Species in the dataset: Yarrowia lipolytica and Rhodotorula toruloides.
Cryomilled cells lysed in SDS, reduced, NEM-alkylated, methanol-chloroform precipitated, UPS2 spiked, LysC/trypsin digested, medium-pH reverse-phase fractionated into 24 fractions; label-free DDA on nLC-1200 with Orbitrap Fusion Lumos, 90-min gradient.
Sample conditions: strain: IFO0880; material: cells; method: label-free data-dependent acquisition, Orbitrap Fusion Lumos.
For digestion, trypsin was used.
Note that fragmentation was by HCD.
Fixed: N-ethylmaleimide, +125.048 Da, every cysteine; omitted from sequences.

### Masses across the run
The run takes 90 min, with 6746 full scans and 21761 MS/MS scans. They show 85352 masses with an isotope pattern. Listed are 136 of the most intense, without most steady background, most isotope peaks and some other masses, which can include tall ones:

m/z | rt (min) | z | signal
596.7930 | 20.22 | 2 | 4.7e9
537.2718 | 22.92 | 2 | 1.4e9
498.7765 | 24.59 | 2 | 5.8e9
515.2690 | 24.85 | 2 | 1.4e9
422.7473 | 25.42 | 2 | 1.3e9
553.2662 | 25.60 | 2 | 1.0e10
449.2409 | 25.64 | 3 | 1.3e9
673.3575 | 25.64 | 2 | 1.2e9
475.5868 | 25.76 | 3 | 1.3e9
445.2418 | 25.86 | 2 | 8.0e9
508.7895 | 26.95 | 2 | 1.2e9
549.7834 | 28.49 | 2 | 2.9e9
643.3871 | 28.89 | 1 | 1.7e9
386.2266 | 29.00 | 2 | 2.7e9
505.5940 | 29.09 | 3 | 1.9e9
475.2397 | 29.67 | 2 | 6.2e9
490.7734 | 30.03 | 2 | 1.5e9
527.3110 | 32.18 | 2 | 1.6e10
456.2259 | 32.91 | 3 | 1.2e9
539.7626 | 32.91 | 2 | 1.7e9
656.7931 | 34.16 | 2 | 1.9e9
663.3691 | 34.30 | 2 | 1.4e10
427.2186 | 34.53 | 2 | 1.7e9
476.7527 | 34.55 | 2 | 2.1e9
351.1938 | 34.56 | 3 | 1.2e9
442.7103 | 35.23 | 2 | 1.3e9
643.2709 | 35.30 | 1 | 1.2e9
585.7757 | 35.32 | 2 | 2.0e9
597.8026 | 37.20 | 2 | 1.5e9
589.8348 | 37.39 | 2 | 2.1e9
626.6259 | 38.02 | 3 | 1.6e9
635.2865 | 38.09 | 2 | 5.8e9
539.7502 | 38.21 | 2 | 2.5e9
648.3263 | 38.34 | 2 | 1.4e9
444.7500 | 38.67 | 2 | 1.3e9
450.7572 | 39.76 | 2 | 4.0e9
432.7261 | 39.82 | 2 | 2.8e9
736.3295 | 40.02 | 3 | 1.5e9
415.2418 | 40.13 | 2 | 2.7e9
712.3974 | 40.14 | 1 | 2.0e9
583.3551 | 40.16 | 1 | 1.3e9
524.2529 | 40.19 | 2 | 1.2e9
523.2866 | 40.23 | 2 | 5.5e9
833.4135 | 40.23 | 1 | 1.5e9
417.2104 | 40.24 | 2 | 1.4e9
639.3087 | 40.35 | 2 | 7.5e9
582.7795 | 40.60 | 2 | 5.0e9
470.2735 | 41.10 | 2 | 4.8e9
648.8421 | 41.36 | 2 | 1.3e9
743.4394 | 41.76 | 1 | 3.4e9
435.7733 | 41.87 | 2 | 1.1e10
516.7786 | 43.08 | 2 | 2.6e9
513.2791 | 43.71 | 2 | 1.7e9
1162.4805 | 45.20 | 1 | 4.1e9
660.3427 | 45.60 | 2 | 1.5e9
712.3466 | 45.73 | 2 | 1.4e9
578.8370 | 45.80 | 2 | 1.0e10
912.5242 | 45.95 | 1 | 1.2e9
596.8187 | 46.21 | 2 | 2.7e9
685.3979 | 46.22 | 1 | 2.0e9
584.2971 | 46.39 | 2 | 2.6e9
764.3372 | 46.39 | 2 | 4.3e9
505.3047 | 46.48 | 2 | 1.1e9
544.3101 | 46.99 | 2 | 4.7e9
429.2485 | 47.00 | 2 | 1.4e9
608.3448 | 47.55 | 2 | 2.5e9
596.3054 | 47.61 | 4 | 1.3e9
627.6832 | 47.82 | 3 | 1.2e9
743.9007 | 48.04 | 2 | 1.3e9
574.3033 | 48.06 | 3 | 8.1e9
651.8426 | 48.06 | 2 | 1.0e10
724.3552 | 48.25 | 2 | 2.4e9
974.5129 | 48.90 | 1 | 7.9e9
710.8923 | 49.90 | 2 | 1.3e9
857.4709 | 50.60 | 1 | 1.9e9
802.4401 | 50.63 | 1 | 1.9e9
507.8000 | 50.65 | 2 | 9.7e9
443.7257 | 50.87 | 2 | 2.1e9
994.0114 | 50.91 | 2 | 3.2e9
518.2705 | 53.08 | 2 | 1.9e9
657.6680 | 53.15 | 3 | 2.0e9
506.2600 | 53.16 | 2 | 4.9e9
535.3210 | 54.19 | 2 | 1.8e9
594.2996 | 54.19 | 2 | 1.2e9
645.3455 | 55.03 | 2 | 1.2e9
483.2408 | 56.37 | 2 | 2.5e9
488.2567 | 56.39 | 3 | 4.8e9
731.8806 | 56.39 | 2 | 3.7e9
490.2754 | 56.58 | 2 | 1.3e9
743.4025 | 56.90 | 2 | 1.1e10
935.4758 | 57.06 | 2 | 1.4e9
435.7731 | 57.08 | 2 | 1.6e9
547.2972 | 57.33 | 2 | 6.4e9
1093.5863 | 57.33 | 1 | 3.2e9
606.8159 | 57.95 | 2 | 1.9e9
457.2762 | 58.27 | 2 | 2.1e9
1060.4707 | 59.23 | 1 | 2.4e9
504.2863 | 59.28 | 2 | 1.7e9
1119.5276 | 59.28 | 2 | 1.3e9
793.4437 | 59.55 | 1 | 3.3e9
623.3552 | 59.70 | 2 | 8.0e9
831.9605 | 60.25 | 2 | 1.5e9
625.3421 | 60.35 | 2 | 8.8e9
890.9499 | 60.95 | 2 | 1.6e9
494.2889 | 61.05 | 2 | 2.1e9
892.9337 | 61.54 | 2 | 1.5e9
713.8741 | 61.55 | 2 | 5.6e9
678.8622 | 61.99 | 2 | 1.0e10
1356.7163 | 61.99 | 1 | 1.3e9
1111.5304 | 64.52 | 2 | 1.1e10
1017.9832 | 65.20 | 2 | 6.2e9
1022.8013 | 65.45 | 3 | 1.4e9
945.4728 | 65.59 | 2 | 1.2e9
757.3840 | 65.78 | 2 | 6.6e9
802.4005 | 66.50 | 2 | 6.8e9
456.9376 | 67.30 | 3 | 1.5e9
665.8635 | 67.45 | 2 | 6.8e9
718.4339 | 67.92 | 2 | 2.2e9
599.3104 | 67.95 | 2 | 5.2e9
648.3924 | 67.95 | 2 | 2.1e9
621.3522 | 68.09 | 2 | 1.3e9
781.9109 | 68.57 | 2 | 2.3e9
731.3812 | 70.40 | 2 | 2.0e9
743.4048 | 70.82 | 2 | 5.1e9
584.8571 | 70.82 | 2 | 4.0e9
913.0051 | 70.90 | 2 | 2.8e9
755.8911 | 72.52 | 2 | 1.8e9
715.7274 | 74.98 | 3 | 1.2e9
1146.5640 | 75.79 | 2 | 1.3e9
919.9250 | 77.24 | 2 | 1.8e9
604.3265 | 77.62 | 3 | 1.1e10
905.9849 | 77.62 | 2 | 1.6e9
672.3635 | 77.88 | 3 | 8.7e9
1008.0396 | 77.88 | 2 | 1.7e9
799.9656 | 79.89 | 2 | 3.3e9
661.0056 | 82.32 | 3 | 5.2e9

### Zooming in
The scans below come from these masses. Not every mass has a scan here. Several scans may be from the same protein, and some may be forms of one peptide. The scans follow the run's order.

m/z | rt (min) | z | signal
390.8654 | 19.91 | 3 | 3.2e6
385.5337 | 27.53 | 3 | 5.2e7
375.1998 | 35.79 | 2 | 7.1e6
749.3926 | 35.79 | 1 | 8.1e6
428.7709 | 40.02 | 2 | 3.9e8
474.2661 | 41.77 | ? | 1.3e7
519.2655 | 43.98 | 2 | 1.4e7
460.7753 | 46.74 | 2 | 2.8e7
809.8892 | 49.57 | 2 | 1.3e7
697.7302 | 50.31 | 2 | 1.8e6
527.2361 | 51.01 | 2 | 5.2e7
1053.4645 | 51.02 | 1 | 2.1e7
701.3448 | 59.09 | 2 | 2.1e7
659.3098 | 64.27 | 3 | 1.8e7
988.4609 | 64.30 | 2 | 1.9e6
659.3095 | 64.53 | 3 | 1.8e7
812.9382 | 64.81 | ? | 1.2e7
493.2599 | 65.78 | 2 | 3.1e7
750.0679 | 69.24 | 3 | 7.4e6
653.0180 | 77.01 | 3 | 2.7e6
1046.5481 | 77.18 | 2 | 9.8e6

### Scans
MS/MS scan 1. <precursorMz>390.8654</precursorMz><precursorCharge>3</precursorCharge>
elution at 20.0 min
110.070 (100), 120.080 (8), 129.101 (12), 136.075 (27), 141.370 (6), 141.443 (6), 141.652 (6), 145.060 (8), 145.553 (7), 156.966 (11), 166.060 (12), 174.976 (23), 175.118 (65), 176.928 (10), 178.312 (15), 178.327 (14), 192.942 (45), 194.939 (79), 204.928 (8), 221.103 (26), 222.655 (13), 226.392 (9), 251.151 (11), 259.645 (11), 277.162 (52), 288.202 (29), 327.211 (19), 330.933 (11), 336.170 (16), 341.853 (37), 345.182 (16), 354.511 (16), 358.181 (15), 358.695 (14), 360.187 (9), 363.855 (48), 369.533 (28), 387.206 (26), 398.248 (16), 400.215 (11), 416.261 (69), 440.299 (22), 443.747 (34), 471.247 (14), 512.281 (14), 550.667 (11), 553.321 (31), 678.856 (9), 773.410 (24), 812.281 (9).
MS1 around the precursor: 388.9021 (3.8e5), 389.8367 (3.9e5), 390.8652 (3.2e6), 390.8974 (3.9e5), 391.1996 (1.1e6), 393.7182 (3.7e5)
Assignments:
175.118  y1 +R
288.202  y2 +L
416.261  y3 +Q
553.321  y4 +H
277.162  y4^2+
358.695  y5^2+ +Y
773.410  y6 +G
387.206  y6^2+
443.747  y7^2+ +L
512.281  y8^2+ +H
341.853  y8^3+
398.248  y3-H2O
221.103  b2-CH4SO
369.533  prec-CH4SO^3+
251.151  HL internal
110.070  Imm-H
136.075  Imm-Y
ID: M(ox)HLGYHQLR
P(correct): 99%

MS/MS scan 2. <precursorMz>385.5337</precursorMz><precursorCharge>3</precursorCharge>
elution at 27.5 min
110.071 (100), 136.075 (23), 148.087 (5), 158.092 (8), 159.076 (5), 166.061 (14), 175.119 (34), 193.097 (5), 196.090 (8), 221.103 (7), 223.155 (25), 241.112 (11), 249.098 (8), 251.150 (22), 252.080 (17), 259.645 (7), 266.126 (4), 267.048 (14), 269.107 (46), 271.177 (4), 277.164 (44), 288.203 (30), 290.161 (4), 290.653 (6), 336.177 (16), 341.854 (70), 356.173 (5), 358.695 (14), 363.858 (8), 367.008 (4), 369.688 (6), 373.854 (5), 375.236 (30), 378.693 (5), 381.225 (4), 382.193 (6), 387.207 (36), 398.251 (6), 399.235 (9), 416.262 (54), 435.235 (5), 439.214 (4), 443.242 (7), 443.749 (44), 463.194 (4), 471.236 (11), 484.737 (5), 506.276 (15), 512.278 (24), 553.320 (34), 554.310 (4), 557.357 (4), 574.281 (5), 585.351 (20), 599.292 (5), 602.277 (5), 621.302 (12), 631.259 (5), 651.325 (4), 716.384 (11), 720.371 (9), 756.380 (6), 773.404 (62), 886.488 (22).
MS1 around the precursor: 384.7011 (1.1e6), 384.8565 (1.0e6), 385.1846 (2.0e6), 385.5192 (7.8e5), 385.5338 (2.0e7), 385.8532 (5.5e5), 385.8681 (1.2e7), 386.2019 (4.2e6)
Against scan 1, the neutral mass is about 16.00 Da lighter. Shared peaks include that scan's y4, y4^2+, y5^2+, y6, y6^2+, y7^2+, y8^2+ and y8^3+.
Assignments:
175.119  y1 +R
288.203  y2 +L
416.262  y3 +Q
553.320  y4 +H
277.164  y4^2+
716.384  y5 +Y
358.695  y5^2+
773.404  y6 +G
387.207  y6^2+
886.488  y7 +L
443.749  y7^2+
512.278  y8^2+ +H
341.854  y8^3+
269.107  b2 +MH
382.193  b3 +L
439.214  b4 +G
602.277  b5 +Y
158.092  y1-NH3
271.177  y2-NH3
398.251  y3-H2O
399.235  y3-NH3
756.380  y6-NH3
378.693  y6-NH3^2+
435.235  y7-NH3^2+
241.112  a2
574.281  a5
223.155  HL-CO internal
251.150  HL internal
266.126  HQ internal
471.236  HLGY internal
110.071  Imm-H
136.075  Imm-Y
ID: MHLGYHQLR
P(correct): 99%

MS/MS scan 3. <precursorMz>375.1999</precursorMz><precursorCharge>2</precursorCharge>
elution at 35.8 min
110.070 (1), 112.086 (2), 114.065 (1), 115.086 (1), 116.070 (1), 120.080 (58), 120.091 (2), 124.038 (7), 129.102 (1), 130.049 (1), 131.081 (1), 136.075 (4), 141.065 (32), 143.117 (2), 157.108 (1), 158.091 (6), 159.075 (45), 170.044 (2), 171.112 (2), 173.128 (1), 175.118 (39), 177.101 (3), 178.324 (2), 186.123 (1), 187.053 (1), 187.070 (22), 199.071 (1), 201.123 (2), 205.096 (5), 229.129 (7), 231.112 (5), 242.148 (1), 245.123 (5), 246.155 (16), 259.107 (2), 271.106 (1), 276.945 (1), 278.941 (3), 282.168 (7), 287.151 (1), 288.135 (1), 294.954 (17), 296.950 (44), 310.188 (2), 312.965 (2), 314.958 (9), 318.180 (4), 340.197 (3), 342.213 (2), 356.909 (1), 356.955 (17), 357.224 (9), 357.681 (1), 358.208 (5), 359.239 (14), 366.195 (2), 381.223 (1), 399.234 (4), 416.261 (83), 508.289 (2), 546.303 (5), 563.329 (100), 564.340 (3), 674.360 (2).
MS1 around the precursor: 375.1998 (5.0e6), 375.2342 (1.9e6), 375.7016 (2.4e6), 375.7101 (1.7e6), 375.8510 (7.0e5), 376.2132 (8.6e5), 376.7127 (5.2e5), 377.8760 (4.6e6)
Assignments:
175.118  y1 +R
246.155  y2 +A
359.239  y3 +L
416.261  y4 +G
563.329  y5 +F
282.168  y5^2+
187.070  b2 +GE
157.108  y1-H2O
158.091  y1-NH3
229.129  y2-NH3
342.213  y3-NH3
399.234  y4-NH3
546.303  y5-NH3
674.360  y6-H2O
159.075  a2
366.195  prec-H2O^2+
143.117  GL-CO internal
171.112  GL internal
177.101  FG-CO internal
205.096  FG internal
242.148  GLA internal
318.180  FGL internal
112.086  Imm-R-NH3
120.080  Imm-F
ID: GEFGLAR
P(correct): 85%

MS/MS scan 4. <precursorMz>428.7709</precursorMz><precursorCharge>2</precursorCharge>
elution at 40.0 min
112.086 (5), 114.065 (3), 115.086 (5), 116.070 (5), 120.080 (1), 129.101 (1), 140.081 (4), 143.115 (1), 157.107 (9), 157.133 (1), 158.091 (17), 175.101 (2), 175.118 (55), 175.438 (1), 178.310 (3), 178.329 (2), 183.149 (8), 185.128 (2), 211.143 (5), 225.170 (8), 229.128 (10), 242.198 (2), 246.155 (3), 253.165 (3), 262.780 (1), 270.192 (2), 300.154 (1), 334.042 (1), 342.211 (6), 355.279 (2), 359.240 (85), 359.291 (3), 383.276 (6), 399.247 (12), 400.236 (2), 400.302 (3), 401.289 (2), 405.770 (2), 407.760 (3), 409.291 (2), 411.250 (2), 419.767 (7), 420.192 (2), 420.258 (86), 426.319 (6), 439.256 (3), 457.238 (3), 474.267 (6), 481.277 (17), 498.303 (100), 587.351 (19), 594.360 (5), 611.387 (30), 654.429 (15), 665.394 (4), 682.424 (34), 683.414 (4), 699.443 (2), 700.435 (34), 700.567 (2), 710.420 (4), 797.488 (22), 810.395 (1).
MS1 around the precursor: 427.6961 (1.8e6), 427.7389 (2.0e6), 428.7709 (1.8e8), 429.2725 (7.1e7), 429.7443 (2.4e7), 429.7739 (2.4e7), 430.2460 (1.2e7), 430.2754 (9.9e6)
Assignments:
175.118  y1 +R
246.155  y2 +A
359.240  y3 +L
474.267  y4 +D
587.351  y5 +L
700.435  y6 +L
270.192  b2 +RL
383.276  b3 +L
498.303  b4 +D
611.387  b5 +L
682.424  b6 +A
157.107  y1-H2O
158.091  y1-NH3
229.128  y2-NH3
342.211  y3-NH3
457.238  y4-NH3
683.414  y6-NH3
253.165  b2-NH3
481.277  b4-NH3
594.360  b5-NH3
665.394  b6-NH3
242.198  a2
355.279  a3
654.429  a6
419.767  prec-H2O^2+
420.258  prec-NH3^2+
157.133  LA-CO internal
185.128  LA internal
300.154  DLA internal
112.086  Imm-R-NH3
ID: RLLDLAR
P(correct): 95%

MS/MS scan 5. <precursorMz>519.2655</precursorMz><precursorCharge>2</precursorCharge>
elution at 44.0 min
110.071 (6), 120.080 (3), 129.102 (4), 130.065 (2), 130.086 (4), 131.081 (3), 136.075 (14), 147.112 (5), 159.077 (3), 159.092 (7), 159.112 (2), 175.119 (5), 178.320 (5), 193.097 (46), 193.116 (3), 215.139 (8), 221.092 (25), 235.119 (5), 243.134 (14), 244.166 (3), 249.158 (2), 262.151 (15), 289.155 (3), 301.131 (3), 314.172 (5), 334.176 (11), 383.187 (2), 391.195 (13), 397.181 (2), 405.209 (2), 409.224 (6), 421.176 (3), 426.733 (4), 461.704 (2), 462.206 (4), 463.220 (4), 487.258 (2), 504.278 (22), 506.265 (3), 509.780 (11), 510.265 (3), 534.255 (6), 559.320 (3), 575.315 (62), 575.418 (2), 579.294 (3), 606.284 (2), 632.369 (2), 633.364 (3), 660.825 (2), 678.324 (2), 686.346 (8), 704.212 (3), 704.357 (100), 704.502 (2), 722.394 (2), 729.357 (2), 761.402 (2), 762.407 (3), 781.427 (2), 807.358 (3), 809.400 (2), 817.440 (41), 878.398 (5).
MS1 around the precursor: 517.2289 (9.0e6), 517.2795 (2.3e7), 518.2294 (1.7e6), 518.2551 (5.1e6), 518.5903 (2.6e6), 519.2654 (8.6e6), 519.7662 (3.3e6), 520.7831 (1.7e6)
Assignments:
175.119  y1 +R
262.151  y2 +S
391.195  y3 +E
504.278  y4 +I
575.315  y5 +A
704.357  y6 +E
817.440  y7 +I
409.224  y7^2+
221.092  b2 +GY
334.176  b3 +I
463.220  b4 +E
534.255  b5 +A
686.346  y6-H2O
193.097  a2
510.265  prec-H2O^2+
215.139  IE-CO internal
243.134  IE internal
314.172  IEA internal
136.075  Imm-Y
ID: GYIEAIESR
P(correct): 99%

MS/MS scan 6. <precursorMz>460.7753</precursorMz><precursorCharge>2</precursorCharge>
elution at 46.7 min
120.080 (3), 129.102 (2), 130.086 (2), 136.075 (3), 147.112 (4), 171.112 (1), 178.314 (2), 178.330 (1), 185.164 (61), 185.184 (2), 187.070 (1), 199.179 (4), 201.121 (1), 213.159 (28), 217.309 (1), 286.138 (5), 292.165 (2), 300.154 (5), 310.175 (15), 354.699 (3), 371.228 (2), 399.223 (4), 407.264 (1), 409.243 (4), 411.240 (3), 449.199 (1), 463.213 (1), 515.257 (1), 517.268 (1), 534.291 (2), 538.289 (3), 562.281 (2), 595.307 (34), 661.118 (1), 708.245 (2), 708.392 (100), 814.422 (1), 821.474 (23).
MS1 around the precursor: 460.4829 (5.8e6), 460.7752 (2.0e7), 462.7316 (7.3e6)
Assignments:
147.112  y1 +K
310.175  y2 +Y
409.243  y3 +V
538.289  y4 +E
595.307  y5 +G
708.392  y6 +I
354.699  y6^2+
821.474  y7 +L
411.240  y7^2+
213.159  b2 +VL
129.102  y1-H2O
130.086  y1-NH3
292.165  y2-H2O
185.164  a2
171.112  IG internal
187.070  GE internal
286.138  GEV internal
300.154  IGE internal
399.223  IGEV internal
449.199  GEVY internal
136.075  Imm-Y
ID: VLIGEVYK
P(correct): 99%

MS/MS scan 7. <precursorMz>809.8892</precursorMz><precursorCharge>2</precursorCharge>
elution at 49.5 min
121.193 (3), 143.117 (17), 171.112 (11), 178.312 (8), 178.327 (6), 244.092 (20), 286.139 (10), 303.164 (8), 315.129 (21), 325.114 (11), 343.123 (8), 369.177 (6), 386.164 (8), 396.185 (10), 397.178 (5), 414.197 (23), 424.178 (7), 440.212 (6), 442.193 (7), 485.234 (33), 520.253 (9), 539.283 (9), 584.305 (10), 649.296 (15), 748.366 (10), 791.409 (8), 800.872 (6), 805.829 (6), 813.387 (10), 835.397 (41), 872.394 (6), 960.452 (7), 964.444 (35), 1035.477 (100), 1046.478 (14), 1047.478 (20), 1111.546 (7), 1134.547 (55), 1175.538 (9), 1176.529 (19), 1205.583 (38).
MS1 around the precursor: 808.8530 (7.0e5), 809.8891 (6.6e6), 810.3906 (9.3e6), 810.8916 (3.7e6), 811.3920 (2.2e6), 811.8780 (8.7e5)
Assignments:
520.253  y5
649.296  y6 +E
748.366  y7 +V
835.397  y8 +S
964.444  y9 +E
1035.477  y10 +A
1134.547  y11 +V
1205.583  y12 +A
171.112  b2 +AV
286.139  b3 +D
414.197  b4 +Q
485.234  b5 +A
584.305  b6 +V
396.185  b4-H2O
397.178  b4-NH3
143.117  a2
244.092  DQ internal
315.129  DQA internal
ID: AVDQAVAESVENGMAK
P(correct): 99%

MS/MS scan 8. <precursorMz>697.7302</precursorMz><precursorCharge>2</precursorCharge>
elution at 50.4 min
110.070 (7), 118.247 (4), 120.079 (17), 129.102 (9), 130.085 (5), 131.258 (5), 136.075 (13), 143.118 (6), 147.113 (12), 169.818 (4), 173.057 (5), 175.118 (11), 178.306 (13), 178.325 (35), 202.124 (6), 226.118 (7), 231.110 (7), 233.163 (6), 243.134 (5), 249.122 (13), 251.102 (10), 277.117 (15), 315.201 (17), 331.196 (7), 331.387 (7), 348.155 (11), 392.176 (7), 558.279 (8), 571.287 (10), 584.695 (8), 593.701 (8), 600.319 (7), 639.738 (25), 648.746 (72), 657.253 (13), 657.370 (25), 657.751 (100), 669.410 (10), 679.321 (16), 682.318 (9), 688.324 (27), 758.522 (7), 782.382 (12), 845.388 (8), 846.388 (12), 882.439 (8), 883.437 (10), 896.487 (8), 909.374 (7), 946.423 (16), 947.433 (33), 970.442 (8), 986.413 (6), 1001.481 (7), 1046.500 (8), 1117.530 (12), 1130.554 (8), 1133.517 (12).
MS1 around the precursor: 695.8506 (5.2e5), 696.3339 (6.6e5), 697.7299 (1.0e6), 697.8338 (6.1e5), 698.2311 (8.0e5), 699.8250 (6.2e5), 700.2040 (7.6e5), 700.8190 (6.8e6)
Assignments: no ion series assigned
ID: no peptide assigned

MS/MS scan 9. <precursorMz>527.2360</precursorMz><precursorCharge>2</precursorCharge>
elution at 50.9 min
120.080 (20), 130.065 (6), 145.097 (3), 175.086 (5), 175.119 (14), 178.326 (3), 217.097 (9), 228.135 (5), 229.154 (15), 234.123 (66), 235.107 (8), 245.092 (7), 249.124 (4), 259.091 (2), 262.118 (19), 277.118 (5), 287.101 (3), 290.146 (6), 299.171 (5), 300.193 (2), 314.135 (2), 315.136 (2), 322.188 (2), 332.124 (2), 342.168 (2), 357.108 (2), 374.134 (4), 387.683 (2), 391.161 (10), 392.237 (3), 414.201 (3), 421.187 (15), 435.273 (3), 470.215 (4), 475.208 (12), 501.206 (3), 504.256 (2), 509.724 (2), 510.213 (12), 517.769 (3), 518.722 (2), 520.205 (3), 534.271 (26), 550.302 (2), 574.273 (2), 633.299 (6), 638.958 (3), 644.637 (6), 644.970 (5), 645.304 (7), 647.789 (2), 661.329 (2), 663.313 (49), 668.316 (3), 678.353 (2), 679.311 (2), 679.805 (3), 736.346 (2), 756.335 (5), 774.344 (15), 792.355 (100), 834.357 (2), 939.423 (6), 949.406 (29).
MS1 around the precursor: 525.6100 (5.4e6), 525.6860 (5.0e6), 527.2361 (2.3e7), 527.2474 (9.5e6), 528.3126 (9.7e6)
Assignments:
175.119  y1 +R
290.146  y2 +D
421.187  y3 +M
534.271  y4 +L
663.313  y5 +E
792.355  y6 +E
939.423  y7 +F
470.215  y7^2+
262.118  b2 +NF
391.161  b3 +E
520.205  b4 +E
645.304  y5-H2O
774.344  y6-H2O
245.092  b2-NH3
374.134  b3-NH3
234.123  a2
518.722  prec-NH3^2+
249.124  FE-CO internal
259.091  EE internal
277.118  FE internal
120.080  Imm-F
ID: NFEELMDR
P(correct): 99%

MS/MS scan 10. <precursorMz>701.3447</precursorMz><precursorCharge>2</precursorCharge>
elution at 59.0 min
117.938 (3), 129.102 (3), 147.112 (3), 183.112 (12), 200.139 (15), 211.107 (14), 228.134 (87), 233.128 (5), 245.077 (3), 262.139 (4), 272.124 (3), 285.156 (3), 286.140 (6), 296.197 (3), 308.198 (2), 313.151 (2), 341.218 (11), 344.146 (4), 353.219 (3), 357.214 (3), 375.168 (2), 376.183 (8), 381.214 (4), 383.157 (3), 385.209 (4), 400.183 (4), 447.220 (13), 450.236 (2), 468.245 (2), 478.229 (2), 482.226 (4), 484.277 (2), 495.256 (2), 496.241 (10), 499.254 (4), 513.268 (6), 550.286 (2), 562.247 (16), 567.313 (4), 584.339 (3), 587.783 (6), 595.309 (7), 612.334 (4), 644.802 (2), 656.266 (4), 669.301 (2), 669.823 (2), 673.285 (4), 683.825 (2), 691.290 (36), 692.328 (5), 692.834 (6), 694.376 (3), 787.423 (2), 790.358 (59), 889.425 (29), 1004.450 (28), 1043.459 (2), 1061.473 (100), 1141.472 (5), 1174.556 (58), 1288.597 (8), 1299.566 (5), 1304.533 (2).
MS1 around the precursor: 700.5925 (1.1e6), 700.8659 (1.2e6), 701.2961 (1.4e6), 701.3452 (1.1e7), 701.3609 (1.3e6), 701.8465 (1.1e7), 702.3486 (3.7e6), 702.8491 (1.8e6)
Assignments:
147.112  y1 +K
262.139  y2 +D
376.183  y3 +N
447.220  y4 +A
562.247  y5 +D
691.290  y6 +E
790.358  y7 +V
889.425  y8 +V
1004.450  y9 +D
1061.473  y10 +G
1174.556  y11 +L
587.783  y11^2+
1288.597  y12 +N
644.802  y12^2+
228.134  b2 +LN
341.218  b3 +L
513.268  b5 +GD
612.334  b6 +V
129.102  y1-H2O
1043.459  y10-H2O
211.107  b2-NH3
381.214  b4-NH3
495.256  b5-H2O
496.241  b5-NH3
595.309  b6-NH3
694.376  b7-NH3
200.139  a2
584.339  a6
692.834  prec-NH3^2+
245.077  ED internal
272.124  GDV internal
285.156  NLG internal
286.140  LGD internal
344.146  VED internal
385.209  LGDV internal
400.183  NLGD internal
ID: LNLGDVVEDANDK
P(correct): 99%

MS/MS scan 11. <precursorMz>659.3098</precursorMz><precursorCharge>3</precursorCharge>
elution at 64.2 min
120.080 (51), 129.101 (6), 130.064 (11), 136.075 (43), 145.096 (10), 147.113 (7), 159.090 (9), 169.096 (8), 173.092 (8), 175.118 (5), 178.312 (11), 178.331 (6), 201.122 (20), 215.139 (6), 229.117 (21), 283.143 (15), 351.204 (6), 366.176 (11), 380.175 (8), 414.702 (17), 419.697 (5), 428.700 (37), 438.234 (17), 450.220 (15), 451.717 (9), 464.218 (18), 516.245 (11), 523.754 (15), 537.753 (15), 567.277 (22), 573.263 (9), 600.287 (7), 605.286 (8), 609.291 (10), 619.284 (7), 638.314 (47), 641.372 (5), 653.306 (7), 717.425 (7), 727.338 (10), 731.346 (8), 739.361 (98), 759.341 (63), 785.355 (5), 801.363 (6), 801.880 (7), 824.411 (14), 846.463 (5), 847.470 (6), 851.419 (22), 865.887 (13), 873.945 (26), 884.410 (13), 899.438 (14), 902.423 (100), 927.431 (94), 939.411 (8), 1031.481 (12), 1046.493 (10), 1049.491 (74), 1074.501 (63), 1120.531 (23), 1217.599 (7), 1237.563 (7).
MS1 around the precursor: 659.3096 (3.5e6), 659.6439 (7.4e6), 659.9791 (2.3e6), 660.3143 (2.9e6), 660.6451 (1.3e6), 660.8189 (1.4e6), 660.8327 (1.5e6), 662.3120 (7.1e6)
Assignments:
147.113  y1 +K
351.204  y3 +GF
438.234  y4 +S
567.277  y5 +E
638.314  y6 +A
739.361  y7 +T
902.423  y8 +Y
451.717  y8^2+
1049.491  y9 +F
1120.531  y10 +A
609.291  y11^2+ +P
173.092  b2 +TA
573.263  b5 +DRE
759.341  b6 +W
380.175  b6^2+
428.700  b7^2+ +P
927.431  b8 +A
464.218  b8^2+
1074.501  b9 +F
537.753  b9^2+
1237.563  b10 +Y
619.284  b10^2+
129.101  y1-H2O
884.410  y8-H2O
1031.481  y9-H2O
516.245  y9-H2O^2+
600.287  y11-H2O^2+
419.697  b7-H2O^2+
145.096  a2
731.346  a6
899.438  a8
653.306  prec-H2O^3+
169.096  PA internal
120.080  Imm-F
136.075  Imm-Y
159.090  Imm-W
ID: TADREWPAFYTAESGFK
P(correct): 99%

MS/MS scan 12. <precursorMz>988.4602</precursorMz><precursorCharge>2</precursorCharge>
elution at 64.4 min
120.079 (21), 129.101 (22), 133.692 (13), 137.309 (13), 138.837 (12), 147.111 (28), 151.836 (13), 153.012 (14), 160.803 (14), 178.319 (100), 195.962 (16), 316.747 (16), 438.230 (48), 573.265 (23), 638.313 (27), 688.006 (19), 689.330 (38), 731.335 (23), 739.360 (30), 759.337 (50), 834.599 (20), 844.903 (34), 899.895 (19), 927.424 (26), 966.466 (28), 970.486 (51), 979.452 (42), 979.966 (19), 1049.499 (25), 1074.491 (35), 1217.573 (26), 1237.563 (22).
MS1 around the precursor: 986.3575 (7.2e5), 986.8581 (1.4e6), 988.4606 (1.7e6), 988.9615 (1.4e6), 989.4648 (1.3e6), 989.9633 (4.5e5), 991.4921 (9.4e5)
The same neutral mass as scan 11, in a different charge state and at about the same time. Recurring here: scan 11's b8, b9, b10, y1, y4, y6, y7 and y9.
Assignments:
147.111  y1 +K
438.230  y4 +SGF
638.313  y6 +AE
739.360  y7 +T
1049.499  y9 +FY
1217.573  y11 +PA
844.903  y14^2+ +REW
573.265  b5
759.337  b6 +W
927.424  b8 +PA
1074.491  b9 +F
1237.563  b10 +Y
129.101  y1-H2O
979.452  prec-H2O^2+
979.966  prec-NH3^2+
120.079  Imm-F
ID: TADREWPAFYTAESGFK
P(correct): 99%

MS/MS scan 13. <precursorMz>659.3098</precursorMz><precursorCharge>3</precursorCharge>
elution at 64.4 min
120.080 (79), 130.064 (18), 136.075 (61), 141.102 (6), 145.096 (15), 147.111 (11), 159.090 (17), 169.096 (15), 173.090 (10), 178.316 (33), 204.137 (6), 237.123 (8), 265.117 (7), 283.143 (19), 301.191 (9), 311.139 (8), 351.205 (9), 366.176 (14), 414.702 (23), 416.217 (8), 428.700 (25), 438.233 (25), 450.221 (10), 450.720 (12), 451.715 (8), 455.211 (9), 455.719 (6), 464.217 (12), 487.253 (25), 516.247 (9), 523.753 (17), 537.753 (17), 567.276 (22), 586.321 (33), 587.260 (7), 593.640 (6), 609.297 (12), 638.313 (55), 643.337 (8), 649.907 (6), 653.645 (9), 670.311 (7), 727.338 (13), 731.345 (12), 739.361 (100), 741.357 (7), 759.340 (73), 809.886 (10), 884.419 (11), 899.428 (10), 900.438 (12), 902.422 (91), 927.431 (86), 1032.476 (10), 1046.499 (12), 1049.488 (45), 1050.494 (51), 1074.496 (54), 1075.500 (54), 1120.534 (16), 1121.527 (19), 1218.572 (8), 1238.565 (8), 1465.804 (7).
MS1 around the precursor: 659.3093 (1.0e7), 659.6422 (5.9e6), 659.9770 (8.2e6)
The same precursor as scan 11 and at about the same time. Recurring here: that scan's y5, y6, y7, y8, y8^2+, y9, y10 and y11^2+.
Assignments:
147.111  y1 +K
351.205  y3 +GF
438.233  y4 +S
567.276  y5 +E
638.313  y6 +A
739.361  y7 +T
902.422  y8 +Y
451.715  y8^2+
1049.488  y9 +F
1120.534  y10 +A
609.297  y11^2+ +P
173.090  b2 +TA
759.340  b6
428.700  b7^2+ +P
927.431  b8 +A
464.217  b8^2+
1074.496  b9 +F
537.753  b9^2+
884.419  y8-H2O
1032.476  y9-NH3
516.247  y9-H2O^2+
455.211  b8-H2O^2+
145.096  a2
731.345  a6
899.428  a8
1046.499  a9
141.102  PA-CO internal
169.096  PA internal
237.123  YT-CO internal
265.117  YT internal
283.143  FY-CO internal
311.139  FY internal
587.260  DREW internal
120.080  Imm-F
136.075  Imm-Y
159.090  Imm-W
1050.494  y9 isotope
1075.500  b9 isotope
ID: TADREWPAFYTAESGFK
P(correct): 99%

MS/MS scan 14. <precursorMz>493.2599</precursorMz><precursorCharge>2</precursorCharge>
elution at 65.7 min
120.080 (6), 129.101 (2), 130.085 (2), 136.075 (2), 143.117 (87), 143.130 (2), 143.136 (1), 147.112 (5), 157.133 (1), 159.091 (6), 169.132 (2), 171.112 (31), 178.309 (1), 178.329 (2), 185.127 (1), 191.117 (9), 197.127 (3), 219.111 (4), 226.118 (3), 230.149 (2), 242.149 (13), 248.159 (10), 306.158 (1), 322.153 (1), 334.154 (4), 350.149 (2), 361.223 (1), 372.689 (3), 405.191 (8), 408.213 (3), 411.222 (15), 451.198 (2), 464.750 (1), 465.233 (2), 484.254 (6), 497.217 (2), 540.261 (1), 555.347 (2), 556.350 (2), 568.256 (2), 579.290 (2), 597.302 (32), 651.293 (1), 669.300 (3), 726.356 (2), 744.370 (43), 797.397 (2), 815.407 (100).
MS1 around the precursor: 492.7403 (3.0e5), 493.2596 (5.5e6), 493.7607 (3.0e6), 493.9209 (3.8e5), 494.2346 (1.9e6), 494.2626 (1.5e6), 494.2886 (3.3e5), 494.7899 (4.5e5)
Assignments:
147.112  y1 +K
248.159  y2 +T
411.222  y3 +Y
597.302  y4 +W
744.370  y5 +F
372.689  y5^2+
815.407  y6 +A
464.750  y7^2+ +L
171.112  b2 +GL
242.149  b3 +A
129.101  y1-H2O
130.085  y1-NH3
230.149  y2-H2O
579.290  y4-H2O
726.356  y5-H2O
797.397  y6-H2O
143.117  a2
484.254  prec-H2O^2+
157.133  LA-CO internal
185.127  LA internal
191.117  AF-CO internal
219.111  AF internal
306.158  FW-CO internal
322.153  WY-CO internal
334.154  FW internal
350.149  WY internal
405.191  AFW internal
451.198  WYT internal
497.217  FWY internal
568.256  AFWY internal
120.080  Imm-F
136.075  Imm-Y
159.091  Imm-W
ID: GLAFWYTK
P(correct): 99%

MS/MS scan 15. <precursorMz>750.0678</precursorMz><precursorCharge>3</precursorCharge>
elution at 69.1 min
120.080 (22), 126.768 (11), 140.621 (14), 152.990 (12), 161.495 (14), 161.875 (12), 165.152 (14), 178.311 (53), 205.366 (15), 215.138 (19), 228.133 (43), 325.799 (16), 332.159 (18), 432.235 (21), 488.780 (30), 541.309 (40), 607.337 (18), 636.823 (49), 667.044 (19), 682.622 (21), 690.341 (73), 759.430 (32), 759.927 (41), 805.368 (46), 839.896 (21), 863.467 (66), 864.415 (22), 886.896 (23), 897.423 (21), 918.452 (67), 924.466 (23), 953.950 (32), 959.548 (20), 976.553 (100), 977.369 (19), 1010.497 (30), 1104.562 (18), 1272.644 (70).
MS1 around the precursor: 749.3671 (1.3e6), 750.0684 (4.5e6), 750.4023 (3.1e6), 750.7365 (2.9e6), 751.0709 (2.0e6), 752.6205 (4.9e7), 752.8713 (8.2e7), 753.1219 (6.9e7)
Assignments:
690.341  y6
805.368  y7 +D
918.452  y8 +L
1104.562  y10 +SV
1272.644  y12 +PA
636.823  y12^2+
541.309  b5
863.467  b8 +PPQ
432.235  b8^2+
976.553  b9 +L
488.780  b9^2+
607.337  b12-H2O^2+
ID: RAAIEPPQLPASVLDPTSTER
P(correct): 90%

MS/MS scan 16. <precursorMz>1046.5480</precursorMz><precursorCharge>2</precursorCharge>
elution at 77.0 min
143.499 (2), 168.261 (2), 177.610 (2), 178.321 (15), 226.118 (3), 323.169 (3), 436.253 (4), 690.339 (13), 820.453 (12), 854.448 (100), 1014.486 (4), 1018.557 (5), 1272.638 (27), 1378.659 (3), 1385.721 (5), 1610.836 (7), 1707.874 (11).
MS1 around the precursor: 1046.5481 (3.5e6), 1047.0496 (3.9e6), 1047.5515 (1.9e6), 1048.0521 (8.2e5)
Relative to scan 15, this peptide measures about 156.10 Da lighter. Recurring here: scan 15's y6 and y12. Shifted by that mass: that scan's b9 to 820.453 (b8 here).
Assignments:
690.339  y6
1272.638  y12
1385.721  y13 +L
1610.836  y15 +PQ
1707.874  y16 +P
854.448  y16^2+
820.453  b8
226.118  PQ internal
323.169  PPQ internal
436.253  PPQL internal
ID: AAIEPPQLPASVLDPTSTER
P(correct): 90%

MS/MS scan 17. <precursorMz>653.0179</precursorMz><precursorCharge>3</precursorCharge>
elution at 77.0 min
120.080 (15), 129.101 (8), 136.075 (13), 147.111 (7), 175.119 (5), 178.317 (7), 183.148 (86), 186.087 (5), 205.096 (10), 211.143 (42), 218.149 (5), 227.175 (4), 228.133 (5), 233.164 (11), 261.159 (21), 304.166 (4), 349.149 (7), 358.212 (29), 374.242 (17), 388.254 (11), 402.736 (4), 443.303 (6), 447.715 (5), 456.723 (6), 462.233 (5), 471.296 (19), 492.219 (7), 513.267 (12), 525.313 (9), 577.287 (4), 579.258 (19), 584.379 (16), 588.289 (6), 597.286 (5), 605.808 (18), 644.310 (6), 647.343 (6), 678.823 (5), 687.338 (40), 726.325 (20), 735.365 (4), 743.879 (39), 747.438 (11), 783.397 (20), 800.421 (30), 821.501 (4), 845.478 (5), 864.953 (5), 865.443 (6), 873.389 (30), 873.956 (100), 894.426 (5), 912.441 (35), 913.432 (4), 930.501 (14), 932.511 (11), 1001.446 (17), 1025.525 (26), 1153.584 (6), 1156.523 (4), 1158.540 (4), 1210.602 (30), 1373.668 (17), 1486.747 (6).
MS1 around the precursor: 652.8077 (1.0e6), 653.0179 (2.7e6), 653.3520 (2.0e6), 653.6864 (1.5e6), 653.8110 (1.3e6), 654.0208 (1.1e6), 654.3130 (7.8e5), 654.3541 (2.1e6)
Assignments:
147.111  y1 +K
218.149  y2 +A
388.254  y4 +GL
525.313  y5 +H
783.397  y7 +EE
912.441  y8 +E
456.723  y8^2+
1025.525  y9 +L
513.267  y9^2+
1153.584  y10 +Q
1210.602  y11 +G
605.808  y11^2+
1373.668  y12 +Y
687.338  y12^2+
1486.747  y13 +L
743.879  y13^2+
800.421  y14^2+ +L
873.956  y15^2+ +F
930.501  y16^2+ +I
211.143  b2 +PI
358.212  b3 +F
471.296  b4 +L
584.379  b5 +L
747.438  b6 +Y
129.101  y1-H2O
894.426  y8-H2O
447.715  y8-H2O^2+
597.286  y11-NH3^2+
678.823  y12-NH3^2+
735.365  y13-NH3^2+
864.953  y15-H2O^2+
865.443  y15-NH3^2+
183.148  a2
443.303  a4
647.343  prec-NH3^3+
186.087  GQ internal
227.175  LL internal
233.164  IF-CO internal
261.159  IF internal
349.149  YGQ internal
374.242  IFL internal
462.233  LYGQ internal
120.080  Imm-F
136.075  Imm-Y
ID: PIFLLYGQLEEEHGLAK
P(correct): 99%

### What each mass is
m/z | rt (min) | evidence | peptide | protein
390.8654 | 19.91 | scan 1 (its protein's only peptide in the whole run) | M(ox)HLGYHQLR | RHTO0S07e08042g1_1 (A0A061B616) (rests on one peptide)
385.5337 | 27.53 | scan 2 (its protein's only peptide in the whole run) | MHLGYHQLR | RHTO0S07e08042g1_1 (A0A061B616) (rests on one peptide)
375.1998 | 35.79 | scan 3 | GEFGLAR | Pre-mRNA-splicing factor SYF1 (A0A0K3CGZ9)
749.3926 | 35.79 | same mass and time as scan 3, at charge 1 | GEFGLAR | Pre-mRNA-splicing factor SYF1 (A0A0K3CGZ9)
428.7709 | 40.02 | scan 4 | RLLDLAR | Pre-mRNA-splicing factor SYF1 (A0A0K3CGZ9)
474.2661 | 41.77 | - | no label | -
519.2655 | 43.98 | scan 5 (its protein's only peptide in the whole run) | GYIEAIESR | Zn(2)-C6 transcription factor (A0A511KQJ7) (rests on one peptide)
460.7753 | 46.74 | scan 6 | VLIGEVYK | Uncharacterized protein (A0A2S9ZW11)
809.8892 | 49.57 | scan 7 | AVDQAVAESVENGMAK | BY PROTMAP: gi|342321307|gb|EGU13241.1| Indigoidine synthase A-like protein [Rhodotorula glutinis ATCC 204091] (A0A0K3CKA7)
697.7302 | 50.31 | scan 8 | no label | -
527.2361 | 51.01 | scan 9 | NFEELMDR | Pre-mRNA-splicing factor SYF1 (A0A0K3CGZ9)
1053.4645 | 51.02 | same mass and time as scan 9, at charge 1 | NFEELMDR | Pre-mRNA-splicing factor SYF1 (A0A0K3CGZ9)
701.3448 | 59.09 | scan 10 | LNLGDVVEDANDK | Uncharacterized protein (A0A2S9ZW11)
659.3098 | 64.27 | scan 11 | TADREWPAFYTAESGFK | BY PROTMAP: gi|342321307|gb|EGU13241.1| Indigoidine synthase A-like protein [Rhodotorula glutinis ATCC 204091] (A0A0K3CKA7)
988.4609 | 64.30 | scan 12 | TADREWPAFYTAESGFK | BY PROTMAP: gi|342321307|gb|EGU13241.1| Indigoidine synthase A-like protein [Rhodotorula glutinis ATCC 204091] (A0A0K3CKA7)
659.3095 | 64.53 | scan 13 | TADREWPAFYTAESGFK | BY PROTMAP: gi|342321307|gb|EGU13241.1| Indigoidine synthase A-like protein [Rhodotorula glutinis ATCC 204091] (A0A0K3CKA7)
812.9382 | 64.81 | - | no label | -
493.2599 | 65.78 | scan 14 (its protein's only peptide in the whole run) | GLAFWYTK | BY PROTMAP: gi|472586126|gb|EMS23654.1| Legume-like lectin [Rhodosporidium toruloides NP11] gi|647397790|emb|CDR41054.1| RHTO0S05e11254g1_1 [Rhodosporidium toruloides] (A0A0K3CSZ4) (rests on one peptide)
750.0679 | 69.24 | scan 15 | RAAIEPPQLPASVLDPTSTER | Pre-mRNA-splicing factor SYF1 (A0A0K3CGZ9)
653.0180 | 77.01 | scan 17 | PIFLLYGQLEEEHGLAK | Pre-mRNA-splicing factor SYF1 (A0A0K3CGZ9)
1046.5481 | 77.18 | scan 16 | AAIEPPQLPASVLDPTSTER | Pre-mRNA-splicing factor SYF1 (A0A0K3CGZ9)

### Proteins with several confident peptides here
- Scans 3, 4, 9, 15, 16 and 17: 6 peptides of Pre-mRNA-splicing factor SYF1 (FGENESH: predicted gene_4.98, A0A0K3CGZ9). These scans cover residues 307-313, 390-410, 444-450, 513-520 and 783-799 of its 1017 residues.
- Scans 6 and 10: 2 peptides of Uncharacterized protein (AAT19DRAFT_11599, A0A2S9ZW11). These scans cover residues 215-222 and 344-356 of its 470 residues.
- Scans 7, 11, 12 and 13: 2 peptides of BY PROTMAP: gi|342321307|gb|EGU13241.1| Indigoidine synthase A-like protein [Rhodotorula glutinis ATCC 204091] (FGENESH: predicted gene_9.334, A0A0K3CKA7). These scans cover residues 228-244 and 291-306 of its 780 residues.